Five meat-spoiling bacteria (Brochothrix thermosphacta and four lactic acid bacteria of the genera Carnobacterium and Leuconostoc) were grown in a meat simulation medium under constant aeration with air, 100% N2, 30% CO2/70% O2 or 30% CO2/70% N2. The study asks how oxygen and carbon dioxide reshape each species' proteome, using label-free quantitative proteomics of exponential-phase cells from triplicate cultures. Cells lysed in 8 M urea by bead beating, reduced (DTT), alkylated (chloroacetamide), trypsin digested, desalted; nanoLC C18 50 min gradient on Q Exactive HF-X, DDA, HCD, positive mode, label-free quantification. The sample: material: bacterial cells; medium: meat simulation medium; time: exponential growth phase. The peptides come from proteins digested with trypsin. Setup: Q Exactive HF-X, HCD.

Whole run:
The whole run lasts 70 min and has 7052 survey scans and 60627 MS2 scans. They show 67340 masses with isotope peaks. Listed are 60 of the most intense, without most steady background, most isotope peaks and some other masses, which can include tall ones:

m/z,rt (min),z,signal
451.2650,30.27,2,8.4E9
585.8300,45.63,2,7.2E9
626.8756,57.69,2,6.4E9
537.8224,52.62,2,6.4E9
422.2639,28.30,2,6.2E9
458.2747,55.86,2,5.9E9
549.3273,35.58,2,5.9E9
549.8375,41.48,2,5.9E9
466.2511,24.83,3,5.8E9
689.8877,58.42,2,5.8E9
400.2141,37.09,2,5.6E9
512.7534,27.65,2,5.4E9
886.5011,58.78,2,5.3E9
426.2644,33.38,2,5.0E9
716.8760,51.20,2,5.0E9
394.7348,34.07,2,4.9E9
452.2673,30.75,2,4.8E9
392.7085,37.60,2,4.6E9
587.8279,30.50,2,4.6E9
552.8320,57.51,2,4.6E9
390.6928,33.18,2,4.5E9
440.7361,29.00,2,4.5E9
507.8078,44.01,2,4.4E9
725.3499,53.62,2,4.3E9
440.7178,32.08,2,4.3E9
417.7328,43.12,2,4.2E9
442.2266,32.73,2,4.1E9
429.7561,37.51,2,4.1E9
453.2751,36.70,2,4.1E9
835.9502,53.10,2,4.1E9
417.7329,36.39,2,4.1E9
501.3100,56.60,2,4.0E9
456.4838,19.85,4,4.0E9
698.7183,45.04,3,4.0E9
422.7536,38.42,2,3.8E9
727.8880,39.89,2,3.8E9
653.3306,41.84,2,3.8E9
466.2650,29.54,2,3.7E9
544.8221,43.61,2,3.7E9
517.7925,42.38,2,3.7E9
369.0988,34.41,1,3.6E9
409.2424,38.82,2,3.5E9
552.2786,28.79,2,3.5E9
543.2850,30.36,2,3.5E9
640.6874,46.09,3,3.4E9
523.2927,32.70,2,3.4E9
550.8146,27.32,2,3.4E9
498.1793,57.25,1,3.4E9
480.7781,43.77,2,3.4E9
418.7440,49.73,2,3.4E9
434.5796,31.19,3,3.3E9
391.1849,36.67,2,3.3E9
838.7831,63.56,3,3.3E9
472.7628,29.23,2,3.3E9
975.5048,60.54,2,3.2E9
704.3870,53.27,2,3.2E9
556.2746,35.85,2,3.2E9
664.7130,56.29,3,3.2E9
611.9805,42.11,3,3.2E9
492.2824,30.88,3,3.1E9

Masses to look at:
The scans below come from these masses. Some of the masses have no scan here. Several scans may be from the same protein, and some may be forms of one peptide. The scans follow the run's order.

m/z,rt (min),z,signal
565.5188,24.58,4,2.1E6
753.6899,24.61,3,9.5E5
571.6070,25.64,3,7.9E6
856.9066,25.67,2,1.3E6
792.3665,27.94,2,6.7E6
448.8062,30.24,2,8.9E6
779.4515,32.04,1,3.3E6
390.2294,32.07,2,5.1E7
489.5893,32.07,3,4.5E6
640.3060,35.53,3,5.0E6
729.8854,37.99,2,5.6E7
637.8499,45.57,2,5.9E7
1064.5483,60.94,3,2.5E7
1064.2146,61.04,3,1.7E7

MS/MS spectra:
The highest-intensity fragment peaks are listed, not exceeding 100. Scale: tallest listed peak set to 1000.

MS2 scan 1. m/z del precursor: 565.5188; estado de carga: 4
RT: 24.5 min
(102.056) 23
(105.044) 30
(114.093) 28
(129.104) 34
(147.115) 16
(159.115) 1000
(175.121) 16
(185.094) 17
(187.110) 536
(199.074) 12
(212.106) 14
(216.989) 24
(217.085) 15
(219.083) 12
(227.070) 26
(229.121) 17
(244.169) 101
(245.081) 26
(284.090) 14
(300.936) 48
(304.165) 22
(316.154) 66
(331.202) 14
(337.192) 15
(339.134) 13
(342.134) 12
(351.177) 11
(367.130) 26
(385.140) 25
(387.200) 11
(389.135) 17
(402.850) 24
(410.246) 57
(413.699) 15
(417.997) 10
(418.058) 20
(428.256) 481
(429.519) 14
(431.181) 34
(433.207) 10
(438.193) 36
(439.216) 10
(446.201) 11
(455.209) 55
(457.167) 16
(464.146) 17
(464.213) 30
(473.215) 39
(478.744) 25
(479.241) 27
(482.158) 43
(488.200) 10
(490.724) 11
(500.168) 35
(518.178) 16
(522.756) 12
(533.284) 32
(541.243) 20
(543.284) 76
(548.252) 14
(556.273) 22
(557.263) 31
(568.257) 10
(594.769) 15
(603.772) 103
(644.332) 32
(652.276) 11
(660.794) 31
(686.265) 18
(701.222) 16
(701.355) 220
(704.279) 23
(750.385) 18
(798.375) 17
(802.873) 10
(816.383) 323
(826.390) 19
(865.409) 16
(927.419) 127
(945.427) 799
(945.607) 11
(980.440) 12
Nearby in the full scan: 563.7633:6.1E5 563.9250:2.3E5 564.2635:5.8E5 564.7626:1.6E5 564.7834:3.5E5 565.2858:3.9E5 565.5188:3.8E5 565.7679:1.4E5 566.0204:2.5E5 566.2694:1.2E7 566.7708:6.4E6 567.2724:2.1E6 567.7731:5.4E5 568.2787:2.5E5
Possible peptides:
1. KSNNNPNGLNPEDN(deam)GKTDSSR (highly likely)
Ion assignments:
y1	175.121
y4	464.213
y7	750.385
y8	865.409
y8++	433.207
y9	980.440
y9++	490.724
y11++	603.772
y11+++	402.850
y12++	660.794
y15++	802.873
b8	826.390
b8++	413.699
y4-H2O	446.201
y11-H2O++	594.769
y12-NH3++	652.276
b5-NH3	541.243
immonium E	102.056

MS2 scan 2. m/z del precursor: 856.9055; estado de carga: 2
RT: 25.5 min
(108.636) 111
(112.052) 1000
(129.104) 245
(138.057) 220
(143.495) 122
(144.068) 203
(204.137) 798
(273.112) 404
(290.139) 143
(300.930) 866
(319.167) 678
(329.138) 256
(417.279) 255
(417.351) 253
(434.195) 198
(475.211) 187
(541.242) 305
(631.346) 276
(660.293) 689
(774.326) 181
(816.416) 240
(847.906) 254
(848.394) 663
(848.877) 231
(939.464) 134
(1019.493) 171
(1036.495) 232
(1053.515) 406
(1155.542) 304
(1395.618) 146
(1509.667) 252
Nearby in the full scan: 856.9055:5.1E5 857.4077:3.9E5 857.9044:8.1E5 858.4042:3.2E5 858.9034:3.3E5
Relative to scan 1, this peptide measures about 546.25 Da lighter. Moved by the same mass: scan 1's y7 to 204.137 (y2 here), y8 to 319.167 (y3 here), y9 to 434.195 (y4 here).
Possible peptides:
1. KSNNNPNGLNPEDN(deam)GK (highly likely)
Ion assignments:
y2	204.137
y3	319.167
y4	434.195
y6	660.293
y7	774.326
y11	1155.542
b9	939.464
b10	1053.515
b14	1509.667
y1-H2O	129.104
b5-NH3	541.242
b10-NH3	1036.495
precursor-H2O++	847.906
precursor-NH3++	848.394

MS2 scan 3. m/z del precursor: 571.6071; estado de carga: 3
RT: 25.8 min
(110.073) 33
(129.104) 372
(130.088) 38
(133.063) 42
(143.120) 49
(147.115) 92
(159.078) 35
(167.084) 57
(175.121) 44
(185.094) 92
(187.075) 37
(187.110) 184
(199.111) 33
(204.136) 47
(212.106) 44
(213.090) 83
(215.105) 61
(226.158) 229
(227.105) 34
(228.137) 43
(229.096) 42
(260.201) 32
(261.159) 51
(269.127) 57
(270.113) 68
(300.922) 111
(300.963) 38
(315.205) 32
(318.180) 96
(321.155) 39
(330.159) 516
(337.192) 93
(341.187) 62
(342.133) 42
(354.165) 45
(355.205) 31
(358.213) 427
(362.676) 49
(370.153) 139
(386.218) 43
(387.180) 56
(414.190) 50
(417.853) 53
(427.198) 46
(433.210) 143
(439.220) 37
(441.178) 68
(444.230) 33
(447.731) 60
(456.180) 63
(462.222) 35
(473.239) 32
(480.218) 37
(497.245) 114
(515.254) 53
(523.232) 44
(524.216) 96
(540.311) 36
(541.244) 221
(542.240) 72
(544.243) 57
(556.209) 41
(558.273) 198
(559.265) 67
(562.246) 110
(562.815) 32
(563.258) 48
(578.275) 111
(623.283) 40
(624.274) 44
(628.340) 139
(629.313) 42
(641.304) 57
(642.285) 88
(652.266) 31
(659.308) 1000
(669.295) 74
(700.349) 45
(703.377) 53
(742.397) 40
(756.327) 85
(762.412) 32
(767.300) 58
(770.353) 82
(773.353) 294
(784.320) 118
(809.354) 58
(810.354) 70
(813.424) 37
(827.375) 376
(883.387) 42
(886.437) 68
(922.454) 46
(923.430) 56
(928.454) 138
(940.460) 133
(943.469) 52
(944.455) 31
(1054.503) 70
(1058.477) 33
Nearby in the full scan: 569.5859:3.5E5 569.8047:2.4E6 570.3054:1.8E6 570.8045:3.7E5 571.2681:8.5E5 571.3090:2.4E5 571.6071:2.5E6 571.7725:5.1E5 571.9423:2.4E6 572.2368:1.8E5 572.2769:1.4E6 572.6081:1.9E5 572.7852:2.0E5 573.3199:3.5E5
Possible peptides:
1. KSNNNPN(deam)GLNPEDNGK (almost certain)
Ion assignments:
y1	147.115
y2	204.136
y3	318.180
y4	433.210
y6	659.308
y6++	330.159
y7	773.353
y7++	387.180
y8	886.437
y9	943.469
y11++	578.275
b4	444.230
b5	558.273
b7	770.353
b8	827.375
b8++	414.190
b9	940.460
b10	1054.503
y1-H2O	129.104
y1-NH3	130.088
y2-NH3	187.110
y5-H2O	544.243
y6-H2O	641.304
y6-NH3	642.285
y6-H2O++	321.155
y7-NH3	756.327
b2-NH3	199.111
b4-NH3	427.198
b5-NH3	541.244
b8-NH3	810.354
b9-H2O	922.454
b9-NH3	923.430
b9-NH3++	462.222
PN(deam)-CO internal	185.094
NP internal	212.106
PN(deam) internal	213.090
PE internal	227.105
LN internal	228.137
NN internal	229.096
PN(deam)G internal	270.113
PED internal	342.133
NNPN(deam) internal	441.178
NPED internal	456.180
PN(deam)GLN internal	497.245

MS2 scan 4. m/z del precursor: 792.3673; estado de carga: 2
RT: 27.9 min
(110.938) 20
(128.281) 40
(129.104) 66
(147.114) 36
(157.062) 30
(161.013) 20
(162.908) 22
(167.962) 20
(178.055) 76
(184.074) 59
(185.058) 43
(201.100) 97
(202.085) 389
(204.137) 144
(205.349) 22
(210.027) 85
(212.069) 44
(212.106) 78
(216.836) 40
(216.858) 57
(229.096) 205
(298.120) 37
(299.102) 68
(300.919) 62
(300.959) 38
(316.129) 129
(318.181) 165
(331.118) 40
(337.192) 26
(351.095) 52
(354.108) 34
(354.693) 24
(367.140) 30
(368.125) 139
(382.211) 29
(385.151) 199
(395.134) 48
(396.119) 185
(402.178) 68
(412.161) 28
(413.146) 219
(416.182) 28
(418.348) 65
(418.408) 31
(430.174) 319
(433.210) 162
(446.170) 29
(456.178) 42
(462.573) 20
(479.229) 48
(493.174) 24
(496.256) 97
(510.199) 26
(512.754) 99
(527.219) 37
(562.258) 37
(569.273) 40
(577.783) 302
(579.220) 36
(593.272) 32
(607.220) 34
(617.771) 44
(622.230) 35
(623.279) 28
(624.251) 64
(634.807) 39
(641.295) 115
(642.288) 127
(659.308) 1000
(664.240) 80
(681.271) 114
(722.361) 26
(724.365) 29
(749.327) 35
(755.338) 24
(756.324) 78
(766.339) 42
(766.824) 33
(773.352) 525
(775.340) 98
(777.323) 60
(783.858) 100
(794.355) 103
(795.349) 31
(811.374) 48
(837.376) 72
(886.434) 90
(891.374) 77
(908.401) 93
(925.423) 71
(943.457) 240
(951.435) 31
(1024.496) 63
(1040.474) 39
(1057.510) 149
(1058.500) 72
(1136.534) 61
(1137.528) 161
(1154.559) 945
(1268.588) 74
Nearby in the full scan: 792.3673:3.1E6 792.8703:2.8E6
Compared with scan 3, this peptide measures about 129.08 Da lighter. Recurring here: that scan's y1, y2, y3, y4, y6, y7, y8 and y9. Shifted by that mass: scan 3's b9 to 811.374 (b8 here), b10 to 925.423 (b9 here).
Possible peptides:
1. SNNNPNGLNPEDNGK (almost certain)
Ion assignments:
y1	147.114
y2	204.137
y3	318.181
y4	433.210
y5	562.258
y6	659.308
y7	773.352
y8	886.434
y9	943.457
y10	1057.510
y11	1154.559
y11++	577.783
y12++	634.807
b2	202.085
b3	316.129
b4	430.174
b8	811.374
b9	925.423
y1-H2O	129.104
y4-NH3	416.182
y6-H2O	641.295
y6-NH3	642.288
y7-H2O	755.338
y7-NH3	756.324
y10-NH3	1040.474
y11-NH3	1137.528
y11-NH3++	569.273
b2-H2O	184.074
b2-NH3	185.058
b3-H2O	298.120
b3-NH3	299.102
b4-H2O	412.161
b4-NH3	413.146
b5-NH3	510.199
b6-NH3	624.251
b7-NH3	681.271
b8-NH3	794.355
b9-NH3	908.401
a4	402.178
precursor-NH3++	783.858
NN-CO internal	201.100
NP internal	212.106
NN internal	229.096
PNGL internal	382.211
NPED internal	456.178
PNGLN internal	496.256

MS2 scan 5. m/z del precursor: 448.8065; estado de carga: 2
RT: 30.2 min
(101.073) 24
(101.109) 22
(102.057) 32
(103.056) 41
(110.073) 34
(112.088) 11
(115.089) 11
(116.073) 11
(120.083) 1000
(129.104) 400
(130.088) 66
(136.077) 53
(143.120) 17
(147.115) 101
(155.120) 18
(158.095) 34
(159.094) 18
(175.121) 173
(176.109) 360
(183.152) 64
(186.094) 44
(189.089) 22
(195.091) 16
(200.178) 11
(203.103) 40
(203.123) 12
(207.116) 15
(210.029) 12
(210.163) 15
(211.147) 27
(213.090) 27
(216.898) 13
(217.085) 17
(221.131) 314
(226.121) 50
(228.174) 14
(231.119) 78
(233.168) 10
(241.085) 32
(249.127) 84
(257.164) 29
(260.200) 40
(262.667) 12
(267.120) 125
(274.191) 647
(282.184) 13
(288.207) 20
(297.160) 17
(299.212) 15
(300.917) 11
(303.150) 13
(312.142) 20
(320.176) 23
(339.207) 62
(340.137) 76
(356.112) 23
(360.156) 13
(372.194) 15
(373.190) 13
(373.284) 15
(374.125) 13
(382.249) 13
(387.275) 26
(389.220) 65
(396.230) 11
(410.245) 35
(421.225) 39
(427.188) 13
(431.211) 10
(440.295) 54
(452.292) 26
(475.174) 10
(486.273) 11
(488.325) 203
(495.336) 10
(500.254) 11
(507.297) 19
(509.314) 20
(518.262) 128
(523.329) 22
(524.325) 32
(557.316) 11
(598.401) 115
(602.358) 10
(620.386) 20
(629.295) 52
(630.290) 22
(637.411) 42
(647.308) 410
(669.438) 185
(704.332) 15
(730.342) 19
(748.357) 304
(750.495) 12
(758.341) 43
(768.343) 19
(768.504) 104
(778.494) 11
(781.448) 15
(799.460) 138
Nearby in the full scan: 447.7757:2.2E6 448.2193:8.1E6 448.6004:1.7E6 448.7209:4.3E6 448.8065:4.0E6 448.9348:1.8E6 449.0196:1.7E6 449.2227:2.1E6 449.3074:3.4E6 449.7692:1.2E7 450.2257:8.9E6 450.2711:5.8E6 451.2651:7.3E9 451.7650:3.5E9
Possible peptides:
1. KVAPQIIK (highly likely)
Ion assignments:
y1	147.115
y2	260.200
y3	373.284
y5	598.401
y6	669.438
y7	768.504
b2	228.174
b3	299.212
b5	524.325
b5++	262.667
b6	637.411
b7	750.495
y1-H2O	129.104
y1-NH3	130.088
b2-H2O	210.163
b2-NH3	211.147
b3-NH3	282.184
b5-NH3	507.297
b6-NH3	620.386
a1	101.109
a2	200.178
precursor-NH3++	440.295
immonium Q	101.073
Probably mixed in: FTEEDVR (2+, m/z 448.22): y1 175.121, b2 249.127, y2 274.191, y3 389.220, y4 518.262, y5 647.308, y6 748.357

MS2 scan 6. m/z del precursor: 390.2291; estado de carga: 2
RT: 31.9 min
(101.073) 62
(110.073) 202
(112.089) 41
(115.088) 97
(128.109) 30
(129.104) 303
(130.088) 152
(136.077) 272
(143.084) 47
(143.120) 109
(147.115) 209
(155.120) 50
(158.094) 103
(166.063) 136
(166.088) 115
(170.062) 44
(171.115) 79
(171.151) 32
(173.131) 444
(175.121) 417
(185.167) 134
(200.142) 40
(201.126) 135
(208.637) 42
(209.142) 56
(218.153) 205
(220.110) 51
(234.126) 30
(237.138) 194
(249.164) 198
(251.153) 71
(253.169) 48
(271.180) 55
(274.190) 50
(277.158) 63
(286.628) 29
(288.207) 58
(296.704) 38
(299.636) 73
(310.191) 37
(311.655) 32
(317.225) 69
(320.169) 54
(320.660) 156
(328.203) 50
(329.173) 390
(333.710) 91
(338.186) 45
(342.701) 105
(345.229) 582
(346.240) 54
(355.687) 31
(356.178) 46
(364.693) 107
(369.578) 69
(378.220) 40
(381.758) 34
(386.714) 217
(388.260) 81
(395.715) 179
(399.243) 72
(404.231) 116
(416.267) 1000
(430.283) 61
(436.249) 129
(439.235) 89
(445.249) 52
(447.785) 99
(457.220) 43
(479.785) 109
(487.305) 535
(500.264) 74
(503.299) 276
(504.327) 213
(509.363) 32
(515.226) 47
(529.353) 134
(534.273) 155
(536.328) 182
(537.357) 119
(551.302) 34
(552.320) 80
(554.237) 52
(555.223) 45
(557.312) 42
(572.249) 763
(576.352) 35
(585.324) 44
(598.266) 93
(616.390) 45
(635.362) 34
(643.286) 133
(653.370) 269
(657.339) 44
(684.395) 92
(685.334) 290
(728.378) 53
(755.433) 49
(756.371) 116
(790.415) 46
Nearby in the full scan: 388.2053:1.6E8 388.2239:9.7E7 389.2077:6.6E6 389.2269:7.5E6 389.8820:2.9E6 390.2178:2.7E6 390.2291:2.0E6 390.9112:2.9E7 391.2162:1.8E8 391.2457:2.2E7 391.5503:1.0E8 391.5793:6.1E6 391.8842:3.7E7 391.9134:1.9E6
Possible peptides:
1. YLVSAAR (highly likely)
Ion assignments:
y1	175.121
y4	404.231
y5	503.299
y6	616.390
b2	277.158
y1-NH3	158.094
b4-H2O	445.249
a2	249.164
immonium R-NH3	112.089
immonium Y	136.077
Probably mixed in: VLRPAM(ox)VAVAK (3+, m/z 390.91): y1 147.115, y2 218.153, y3 317.225, y4 388.260, b5 537.357, b6 684.395

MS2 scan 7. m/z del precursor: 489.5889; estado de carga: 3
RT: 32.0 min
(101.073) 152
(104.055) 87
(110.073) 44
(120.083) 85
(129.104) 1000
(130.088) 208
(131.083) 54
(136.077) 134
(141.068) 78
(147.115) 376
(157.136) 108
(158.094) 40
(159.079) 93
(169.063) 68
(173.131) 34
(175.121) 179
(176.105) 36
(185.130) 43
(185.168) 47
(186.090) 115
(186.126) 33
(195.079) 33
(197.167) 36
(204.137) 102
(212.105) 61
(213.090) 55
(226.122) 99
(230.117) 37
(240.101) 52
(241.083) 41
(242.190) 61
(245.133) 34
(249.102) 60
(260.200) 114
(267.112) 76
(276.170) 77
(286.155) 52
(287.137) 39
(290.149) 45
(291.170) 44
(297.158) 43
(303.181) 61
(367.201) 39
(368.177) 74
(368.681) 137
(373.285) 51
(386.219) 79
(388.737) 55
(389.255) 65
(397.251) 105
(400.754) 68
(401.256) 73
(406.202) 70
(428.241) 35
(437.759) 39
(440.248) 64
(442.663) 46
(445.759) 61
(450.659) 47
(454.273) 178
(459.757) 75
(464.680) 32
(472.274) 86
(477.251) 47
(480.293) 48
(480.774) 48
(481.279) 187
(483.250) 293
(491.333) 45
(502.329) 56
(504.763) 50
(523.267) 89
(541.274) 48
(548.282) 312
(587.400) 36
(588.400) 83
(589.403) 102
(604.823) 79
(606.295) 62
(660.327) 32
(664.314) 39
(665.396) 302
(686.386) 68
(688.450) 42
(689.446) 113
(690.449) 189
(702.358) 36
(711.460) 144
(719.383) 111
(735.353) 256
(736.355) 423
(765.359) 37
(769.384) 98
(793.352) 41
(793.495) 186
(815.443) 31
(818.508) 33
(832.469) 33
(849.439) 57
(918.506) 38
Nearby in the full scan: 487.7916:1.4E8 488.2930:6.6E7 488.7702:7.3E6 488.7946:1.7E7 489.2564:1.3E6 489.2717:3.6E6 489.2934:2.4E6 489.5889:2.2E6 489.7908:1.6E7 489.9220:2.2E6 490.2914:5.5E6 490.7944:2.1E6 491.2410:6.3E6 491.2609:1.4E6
Possible peptides:
1. QEISEADRVAYGK isolated at M+1 (almost certain)
Ion assignments:
y1	147.115
y2	204.137
y3	367.201
y8++	440.248
y9++	504.763
y10++	548.282
y11++	604.823
b12++	660.327
y1-H2O	129.104
y1-NH3	130.088
y2-H2O	186.126
b2-H2O	240.101
b2-NH3	241.083
b10-H2O++	541.274
a1	101.073
a2	230.117
precursor-H2O+++	483.250
immonium Y	136.077

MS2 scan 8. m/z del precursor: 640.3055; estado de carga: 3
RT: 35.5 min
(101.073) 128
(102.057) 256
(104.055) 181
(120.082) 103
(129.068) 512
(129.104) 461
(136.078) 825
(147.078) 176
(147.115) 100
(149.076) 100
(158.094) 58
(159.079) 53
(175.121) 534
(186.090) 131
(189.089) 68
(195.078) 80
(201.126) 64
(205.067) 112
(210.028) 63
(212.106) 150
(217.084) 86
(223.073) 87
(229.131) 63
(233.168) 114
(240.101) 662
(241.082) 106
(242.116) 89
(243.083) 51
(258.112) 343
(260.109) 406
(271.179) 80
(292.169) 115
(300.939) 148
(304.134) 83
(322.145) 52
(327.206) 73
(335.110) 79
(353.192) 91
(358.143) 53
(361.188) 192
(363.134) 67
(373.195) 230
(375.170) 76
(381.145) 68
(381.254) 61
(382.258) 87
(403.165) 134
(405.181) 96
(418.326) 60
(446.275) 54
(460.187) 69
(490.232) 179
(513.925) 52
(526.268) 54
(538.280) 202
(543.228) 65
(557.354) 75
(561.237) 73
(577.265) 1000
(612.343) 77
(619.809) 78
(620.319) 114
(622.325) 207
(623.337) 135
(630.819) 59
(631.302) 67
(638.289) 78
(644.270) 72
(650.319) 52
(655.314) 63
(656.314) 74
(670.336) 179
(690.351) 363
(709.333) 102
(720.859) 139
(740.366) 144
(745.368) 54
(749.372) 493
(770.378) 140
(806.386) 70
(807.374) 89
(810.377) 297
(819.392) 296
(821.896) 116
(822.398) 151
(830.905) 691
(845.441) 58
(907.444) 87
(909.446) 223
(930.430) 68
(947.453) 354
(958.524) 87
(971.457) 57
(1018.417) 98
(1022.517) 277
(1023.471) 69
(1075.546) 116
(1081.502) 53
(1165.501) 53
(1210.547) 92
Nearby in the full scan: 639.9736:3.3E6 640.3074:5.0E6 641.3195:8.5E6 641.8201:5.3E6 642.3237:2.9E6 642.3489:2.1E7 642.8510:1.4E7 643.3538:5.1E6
Possible peptides:
1. EQYGTTYKQEISEADR isolated at M+1 (almost certain)
Ion assignments:
y1	175.121
y3	361.188
y4	490.232
y5	577.265
y6	690.351
y7	819.392
y8	947.453
y9	1075.546
y9++	538.280
y10++	619.809
y11++	670.336
y12++	720.859
y13++	749.372
y14++	830.905
b2	258.112
b8	971.457
y1-NH3	158.094
y8-NH3	930.430
y13-H2O++	740.366
y14-H2O++	821.896
y14-NH3++	822.398
b2-H2O	240.101
b2-NH3	241.082
b3-H2O	403.165
b4-H2O	460.187
b5-H2O	561.237
b9-H2O	1081.502
b10-H2O	1210.547
a1	102.057
GT internal	159.079
SE-CO internal	189.089
IS internal	201.126
SE internal	217.084
YK internal	292.169
YGT-H2O internal	304.134
YGT internal	322.145
immonium Q	101.073
immonium Y	136.078

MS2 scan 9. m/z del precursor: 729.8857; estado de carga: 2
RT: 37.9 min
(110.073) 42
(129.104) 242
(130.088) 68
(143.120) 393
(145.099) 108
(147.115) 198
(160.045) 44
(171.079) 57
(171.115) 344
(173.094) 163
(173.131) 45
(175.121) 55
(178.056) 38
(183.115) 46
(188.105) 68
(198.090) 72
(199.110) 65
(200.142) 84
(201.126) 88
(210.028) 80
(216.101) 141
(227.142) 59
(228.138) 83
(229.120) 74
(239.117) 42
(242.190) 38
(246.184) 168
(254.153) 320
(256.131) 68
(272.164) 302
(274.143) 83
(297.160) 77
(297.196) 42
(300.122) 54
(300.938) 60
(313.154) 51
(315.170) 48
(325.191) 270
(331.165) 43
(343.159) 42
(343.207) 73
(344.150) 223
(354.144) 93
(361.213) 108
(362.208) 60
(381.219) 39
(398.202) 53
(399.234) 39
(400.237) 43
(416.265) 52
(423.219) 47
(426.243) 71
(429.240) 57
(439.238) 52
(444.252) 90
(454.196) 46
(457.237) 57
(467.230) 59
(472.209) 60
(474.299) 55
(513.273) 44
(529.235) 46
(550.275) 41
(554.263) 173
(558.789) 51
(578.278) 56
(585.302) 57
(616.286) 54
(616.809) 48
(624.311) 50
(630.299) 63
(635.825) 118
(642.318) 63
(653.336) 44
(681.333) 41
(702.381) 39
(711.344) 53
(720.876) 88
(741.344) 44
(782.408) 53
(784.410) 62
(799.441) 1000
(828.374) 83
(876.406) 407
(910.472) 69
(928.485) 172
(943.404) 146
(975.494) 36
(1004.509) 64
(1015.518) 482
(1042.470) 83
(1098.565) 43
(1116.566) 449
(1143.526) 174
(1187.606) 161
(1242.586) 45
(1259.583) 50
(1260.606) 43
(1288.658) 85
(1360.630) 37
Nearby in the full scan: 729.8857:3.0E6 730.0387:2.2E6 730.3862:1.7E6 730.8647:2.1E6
Possible peptides:
1. GITATSEPNNLDVK (almost certain)
Ion assignments:
y1	147.115
y2	246.184
y3	361.213
y4	474.299
y6	702.381
y7	799.441
y8	928.485
y9	1015.518
y10	1116.566
y10++	558.789
y11	1187.606
y12	1288.658
b2	171.115
b3	272.164
b5	444.252
b11	1098.565
y1-H2O	129.104
y1-NH3	130.088
y7-NH3	782.408
y8-H2O	910.472
y10-NH3++	550.275
y11-H2O++	585.302
y12-H2O++	635.825
b3-H2O	254.153
b4-H2O	325.191
b5-H2O	426.243
b6-H2O	513.273
b7-H2O	642.318
a2	143.120
precursor-H2O++	720.876
TA-CO internal	145.099
TA internal	173.094
NL-CO internal	200.142
LD-CO internal	201.126
NL internal	228.138
LD internal	229.120
TAT-H2O internal	256.131
TAT internal	274.143
PNNL internal	439.238
PNNLD internal	554.263
PNNLDV internal	653.336

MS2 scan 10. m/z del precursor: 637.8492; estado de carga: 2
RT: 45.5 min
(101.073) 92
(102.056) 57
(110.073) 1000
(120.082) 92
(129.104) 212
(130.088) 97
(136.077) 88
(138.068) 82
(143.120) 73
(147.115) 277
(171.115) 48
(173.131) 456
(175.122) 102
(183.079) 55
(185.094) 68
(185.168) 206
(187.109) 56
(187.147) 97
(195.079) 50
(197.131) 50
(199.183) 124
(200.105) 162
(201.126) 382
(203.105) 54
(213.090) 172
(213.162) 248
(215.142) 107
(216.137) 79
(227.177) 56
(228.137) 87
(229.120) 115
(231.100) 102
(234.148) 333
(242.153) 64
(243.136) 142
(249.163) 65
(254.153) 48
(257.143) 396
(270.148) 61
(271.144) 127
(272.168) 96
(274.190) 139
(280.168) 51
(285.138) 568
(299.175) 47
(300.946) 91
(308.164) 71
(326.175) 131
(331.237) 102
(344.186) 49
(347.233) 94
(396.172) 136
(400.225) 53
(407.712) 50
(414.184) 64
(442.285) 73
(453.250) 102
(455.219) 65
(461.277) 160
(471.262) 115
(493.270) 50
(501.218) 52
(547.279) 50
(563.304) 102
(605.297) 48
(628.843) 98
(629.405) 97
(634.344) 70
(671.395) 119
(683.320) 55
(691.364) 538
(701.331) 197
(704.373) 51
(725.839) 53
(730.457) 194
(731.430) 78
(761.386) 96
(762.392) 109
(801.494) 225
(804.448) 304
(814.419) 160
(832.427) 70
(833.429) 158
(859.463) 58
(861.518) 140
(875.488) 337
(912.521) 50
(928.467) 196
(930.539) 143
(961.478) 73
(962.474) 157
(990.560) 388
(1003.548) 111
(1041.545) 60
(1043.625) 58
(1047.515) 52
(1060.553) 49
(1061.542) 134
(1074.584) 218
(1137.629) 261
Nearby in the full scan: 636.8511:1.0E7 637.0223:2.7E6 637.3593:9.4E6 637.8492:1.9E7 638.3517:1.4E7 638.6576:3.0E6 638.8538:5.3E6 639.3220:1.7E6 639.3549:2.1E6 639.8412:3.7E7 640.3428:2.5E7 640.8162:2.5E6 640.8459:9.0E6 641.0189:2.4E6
Possible peptides:
1. HFESSLLNLSK (almost certain)
Ion assignments:
y1	147.115
y2	234.148
y3	347.233
y4	461.277
y8	861.518
y9	990.560
y10	1137.629
b2	285.138
b3	414.184
b4	501.218
b6	701.331
b7	814.419
b7++	407.712
b8	928.467
b9	1041.545
y1-H2O	129.104
y1-NH3	130.088
y2-H2O	216.137
b3-H2O	396.172
b6-H2O	683.320
a2	257.143
precursor-H2O++	628.843
immonium E	102.056
immonium H	110.073
immonium F	120.082

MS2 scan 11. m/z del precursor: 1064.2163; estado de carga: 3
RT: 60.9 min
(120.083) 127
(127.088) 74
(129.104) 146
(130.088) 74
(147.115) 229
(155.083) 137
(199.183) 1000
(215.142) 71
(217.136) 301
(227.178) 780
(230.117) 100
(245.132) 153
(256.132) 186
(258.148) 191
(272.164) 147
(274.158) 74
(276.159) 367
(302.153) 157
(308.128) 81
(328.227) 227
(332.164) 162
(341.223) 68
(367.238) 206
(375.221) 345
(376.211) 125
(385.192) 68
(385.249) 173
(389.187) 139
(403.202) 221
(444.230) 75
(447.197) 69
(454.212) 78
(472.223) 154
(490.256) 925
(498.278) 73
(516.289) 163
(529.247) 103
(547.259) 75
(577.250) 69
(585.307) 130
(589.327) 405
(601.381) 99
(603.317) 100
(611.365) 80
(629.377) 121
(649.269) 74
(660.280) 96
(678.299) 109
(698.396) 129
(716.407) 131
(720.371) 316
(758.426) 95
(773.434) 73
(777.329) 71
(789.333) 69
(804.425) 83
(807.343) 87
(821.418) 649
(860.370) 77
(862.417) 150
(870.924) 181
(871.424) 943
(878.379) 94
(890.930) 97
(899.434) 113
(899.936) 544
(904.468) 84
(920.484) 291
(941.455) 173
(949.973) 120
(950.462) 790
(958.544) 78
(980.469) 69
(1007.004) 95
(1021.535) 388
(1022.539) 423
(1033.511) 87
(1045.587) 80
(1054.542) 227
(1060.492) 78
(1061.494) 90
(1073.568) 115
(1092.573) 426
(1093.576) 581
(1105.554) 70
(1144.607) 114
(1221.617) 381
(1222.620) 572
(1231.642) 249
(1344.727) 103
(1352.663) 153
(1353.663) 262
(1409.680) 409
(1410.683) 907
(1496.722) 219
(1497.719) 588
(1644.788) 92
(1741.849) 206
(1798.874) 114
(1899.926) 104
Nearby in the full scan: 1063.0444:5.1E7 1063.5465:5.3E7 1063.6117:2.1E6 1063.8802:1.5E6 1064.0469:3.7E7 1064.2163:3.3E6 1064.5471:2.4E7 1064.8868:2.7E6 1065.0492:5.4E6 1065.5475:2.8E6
Possible peptides:
1. TQFKPSQYIFQEGQYLSADTVNNLLER isolated at M+1 (highly likely)
Ion assignments:
y6	758.426
y8	958.544
y9	1073.568
y10	1144.607
y11	1231.642
y12	1344.727
y19++	1105.554
b2	230.117
b9	1093.576
b12	1497.719
b5-NH3	585.307
b10-H2O	1222.620
immonium F	120.083

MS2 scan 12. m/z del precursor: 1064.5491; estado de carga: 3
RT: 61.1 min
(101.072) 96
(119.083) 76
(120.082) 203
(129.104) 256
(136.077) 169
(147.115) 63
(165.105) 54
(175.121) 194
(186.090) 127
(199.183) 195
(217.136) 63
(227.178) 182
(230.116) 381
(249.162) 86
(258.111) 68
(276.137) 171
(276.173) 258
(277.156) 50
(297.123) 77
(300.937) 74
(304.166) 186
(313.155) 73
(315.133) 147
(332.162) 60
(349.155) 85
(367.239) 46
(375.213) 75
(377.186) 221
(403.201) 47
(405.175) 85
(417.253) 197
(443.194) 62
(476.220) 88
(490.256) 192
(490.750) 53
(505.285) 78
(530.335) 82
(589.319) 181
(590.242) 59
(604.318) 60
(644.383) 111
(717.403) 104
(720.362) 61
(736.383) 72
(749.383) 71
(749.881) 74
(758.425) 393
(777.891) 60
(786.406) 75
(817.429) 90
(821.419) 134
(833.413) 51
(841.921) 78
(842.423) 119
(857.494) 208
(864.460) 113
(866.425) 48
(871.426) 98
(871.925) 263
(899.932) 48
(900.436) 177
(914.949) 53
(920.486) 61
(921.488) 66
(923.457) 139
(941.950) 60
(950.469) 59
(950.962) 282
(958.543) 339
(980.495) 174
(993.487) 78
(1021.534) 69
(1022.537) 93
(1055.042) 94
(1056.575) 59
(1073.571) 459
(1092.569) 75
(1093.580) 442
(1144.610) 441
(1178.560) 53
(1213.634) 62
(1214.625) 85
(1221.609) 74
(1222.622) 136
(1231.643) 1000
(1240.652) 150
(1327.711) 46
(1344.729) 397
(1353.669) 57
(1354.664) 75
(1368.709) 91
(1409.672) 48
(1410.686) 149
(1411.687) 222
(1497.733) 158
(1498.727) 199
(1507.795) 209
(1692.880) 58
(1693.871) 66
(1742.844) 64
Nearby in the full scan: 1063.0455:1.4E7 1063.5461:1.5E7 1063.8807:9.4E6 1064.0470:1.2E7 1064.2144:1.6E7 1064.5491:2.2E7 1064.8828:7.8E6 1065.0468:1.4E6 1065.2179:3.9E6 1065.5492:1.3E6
Possible peptides:
1. TQFKPSQYIFQEGQYLSADTVNNLLER isolated at M+2 (almost certain)
Ion assignments:
y1	175.121
y2	304.166
y3	417.253
y4	530.335
y5	644.383
y6	758.425
y7	857.494
y8	958.543
y9	1073.571
y10	1144.610
y11	1231.643
y12	1344.729
y13	1507.795
y15	1692.880
b2	230.116
b3	377.186
b4	505.285
b7	817.429
b8	980.495
b8++	490.750
b9	1093.580
b10	1240.652
b11	1368.709
b12++	749.383
b13++	777.891
b14++	841.921
b15++	923.457
y11-H2O	1213.634
y11-NH3	1214.625
y12-NH3	1327.711
b14-NH3++	833.413
b15-NH3++	914.949
GQ internal	186.090
LL-CO internal	199.183
LL internal	227.178
YI-CO internal	249.162
QE internal	258.111
QF internal	276.137
FK internal	276.173
YI internal	277.156
QEG-H2O internal	297.123
PSQ internal	313.155
QEG internal	315.133
GQY internal	349.155
QEGQ internal	443.194
PSQY internal	476.220
immonium Q	101.072
immonium F	120.082
immonium Y	136.077
b12++ isotope	749.881
b14++ isotope	842.423
y15 isotope	1693.871

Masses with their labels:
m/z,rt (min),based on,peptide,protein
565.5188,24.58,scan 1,KSNNNPNGLNPEDN(deam)GKTDSSR,CamS family sex pheromone protein (A0AB35G0G3)
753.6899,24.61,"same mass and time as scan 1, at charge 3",KSNNNPNGLNPEDN(deam)GKTDSSR,CamS family sex pheromone protein (A0AB35G0G3)
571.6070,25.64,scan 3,KSNNNPN(deam)GLNPEDNGK,CamS family sex pheromone protein (A0AB35G0G3)
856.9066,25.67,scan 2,KSNNNPNGLNPEDN(deam)GK,CamS family sex pheromone protein (A0AB35G0G3)
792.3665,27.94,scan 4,SNNNPNGLNPEDNGK,CamS family sex pheromone protein (A0AB35G0G3)
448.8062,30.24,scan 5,KVAPQIIK,CamS family sex pheromone protein (A0AB35G0G3)
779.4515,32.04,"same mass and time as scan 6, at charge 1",YLVSAAR,CamS family sex pheromone protein (A0AB35G0G3)
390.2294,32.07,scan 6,YLVSAAR,CamS family sex pheromone protein (A0AB35G0G3)
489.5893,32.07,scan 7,QEISEADRVAYGK isolated at M+1,CamS family sex pheromone protein (A0AB35G0G3)
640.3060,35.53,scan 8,EQYGTTYKQEISEADR isolated at M+1,CamS family sex pheromone protein (A0AB35G0G3)
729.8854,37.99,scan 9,GITATSEPNNLDVK,CamS family sex pheromone protein (A0AB35G0G3)
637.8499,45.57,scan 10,HFESSLLNLSK,CamS family sex pheromone protein (A0AB35G0G3)
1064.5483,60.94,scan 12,TQFKPSQYIFQEGQYLSADTVNNLLER isolated at M+2,CamS family sex pheromone protein (A0AB35G0G3)
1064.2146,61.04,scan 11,TQFKPSQYIFQEGQYLSADTVNNLLER isolated at M+1,CamS family sex pheromone protein (A0AB35G0G3)

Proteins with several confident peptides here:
- Scans 1, 2, 3, 4, 5, 6, 7, 8, 9, 10, 11 and 12: 10 peptides of CamS family sex pheromone protein (KII88_06950, A0AB35G0G3). These scans cover residues 62-141 and 182-210 of its 380 residues.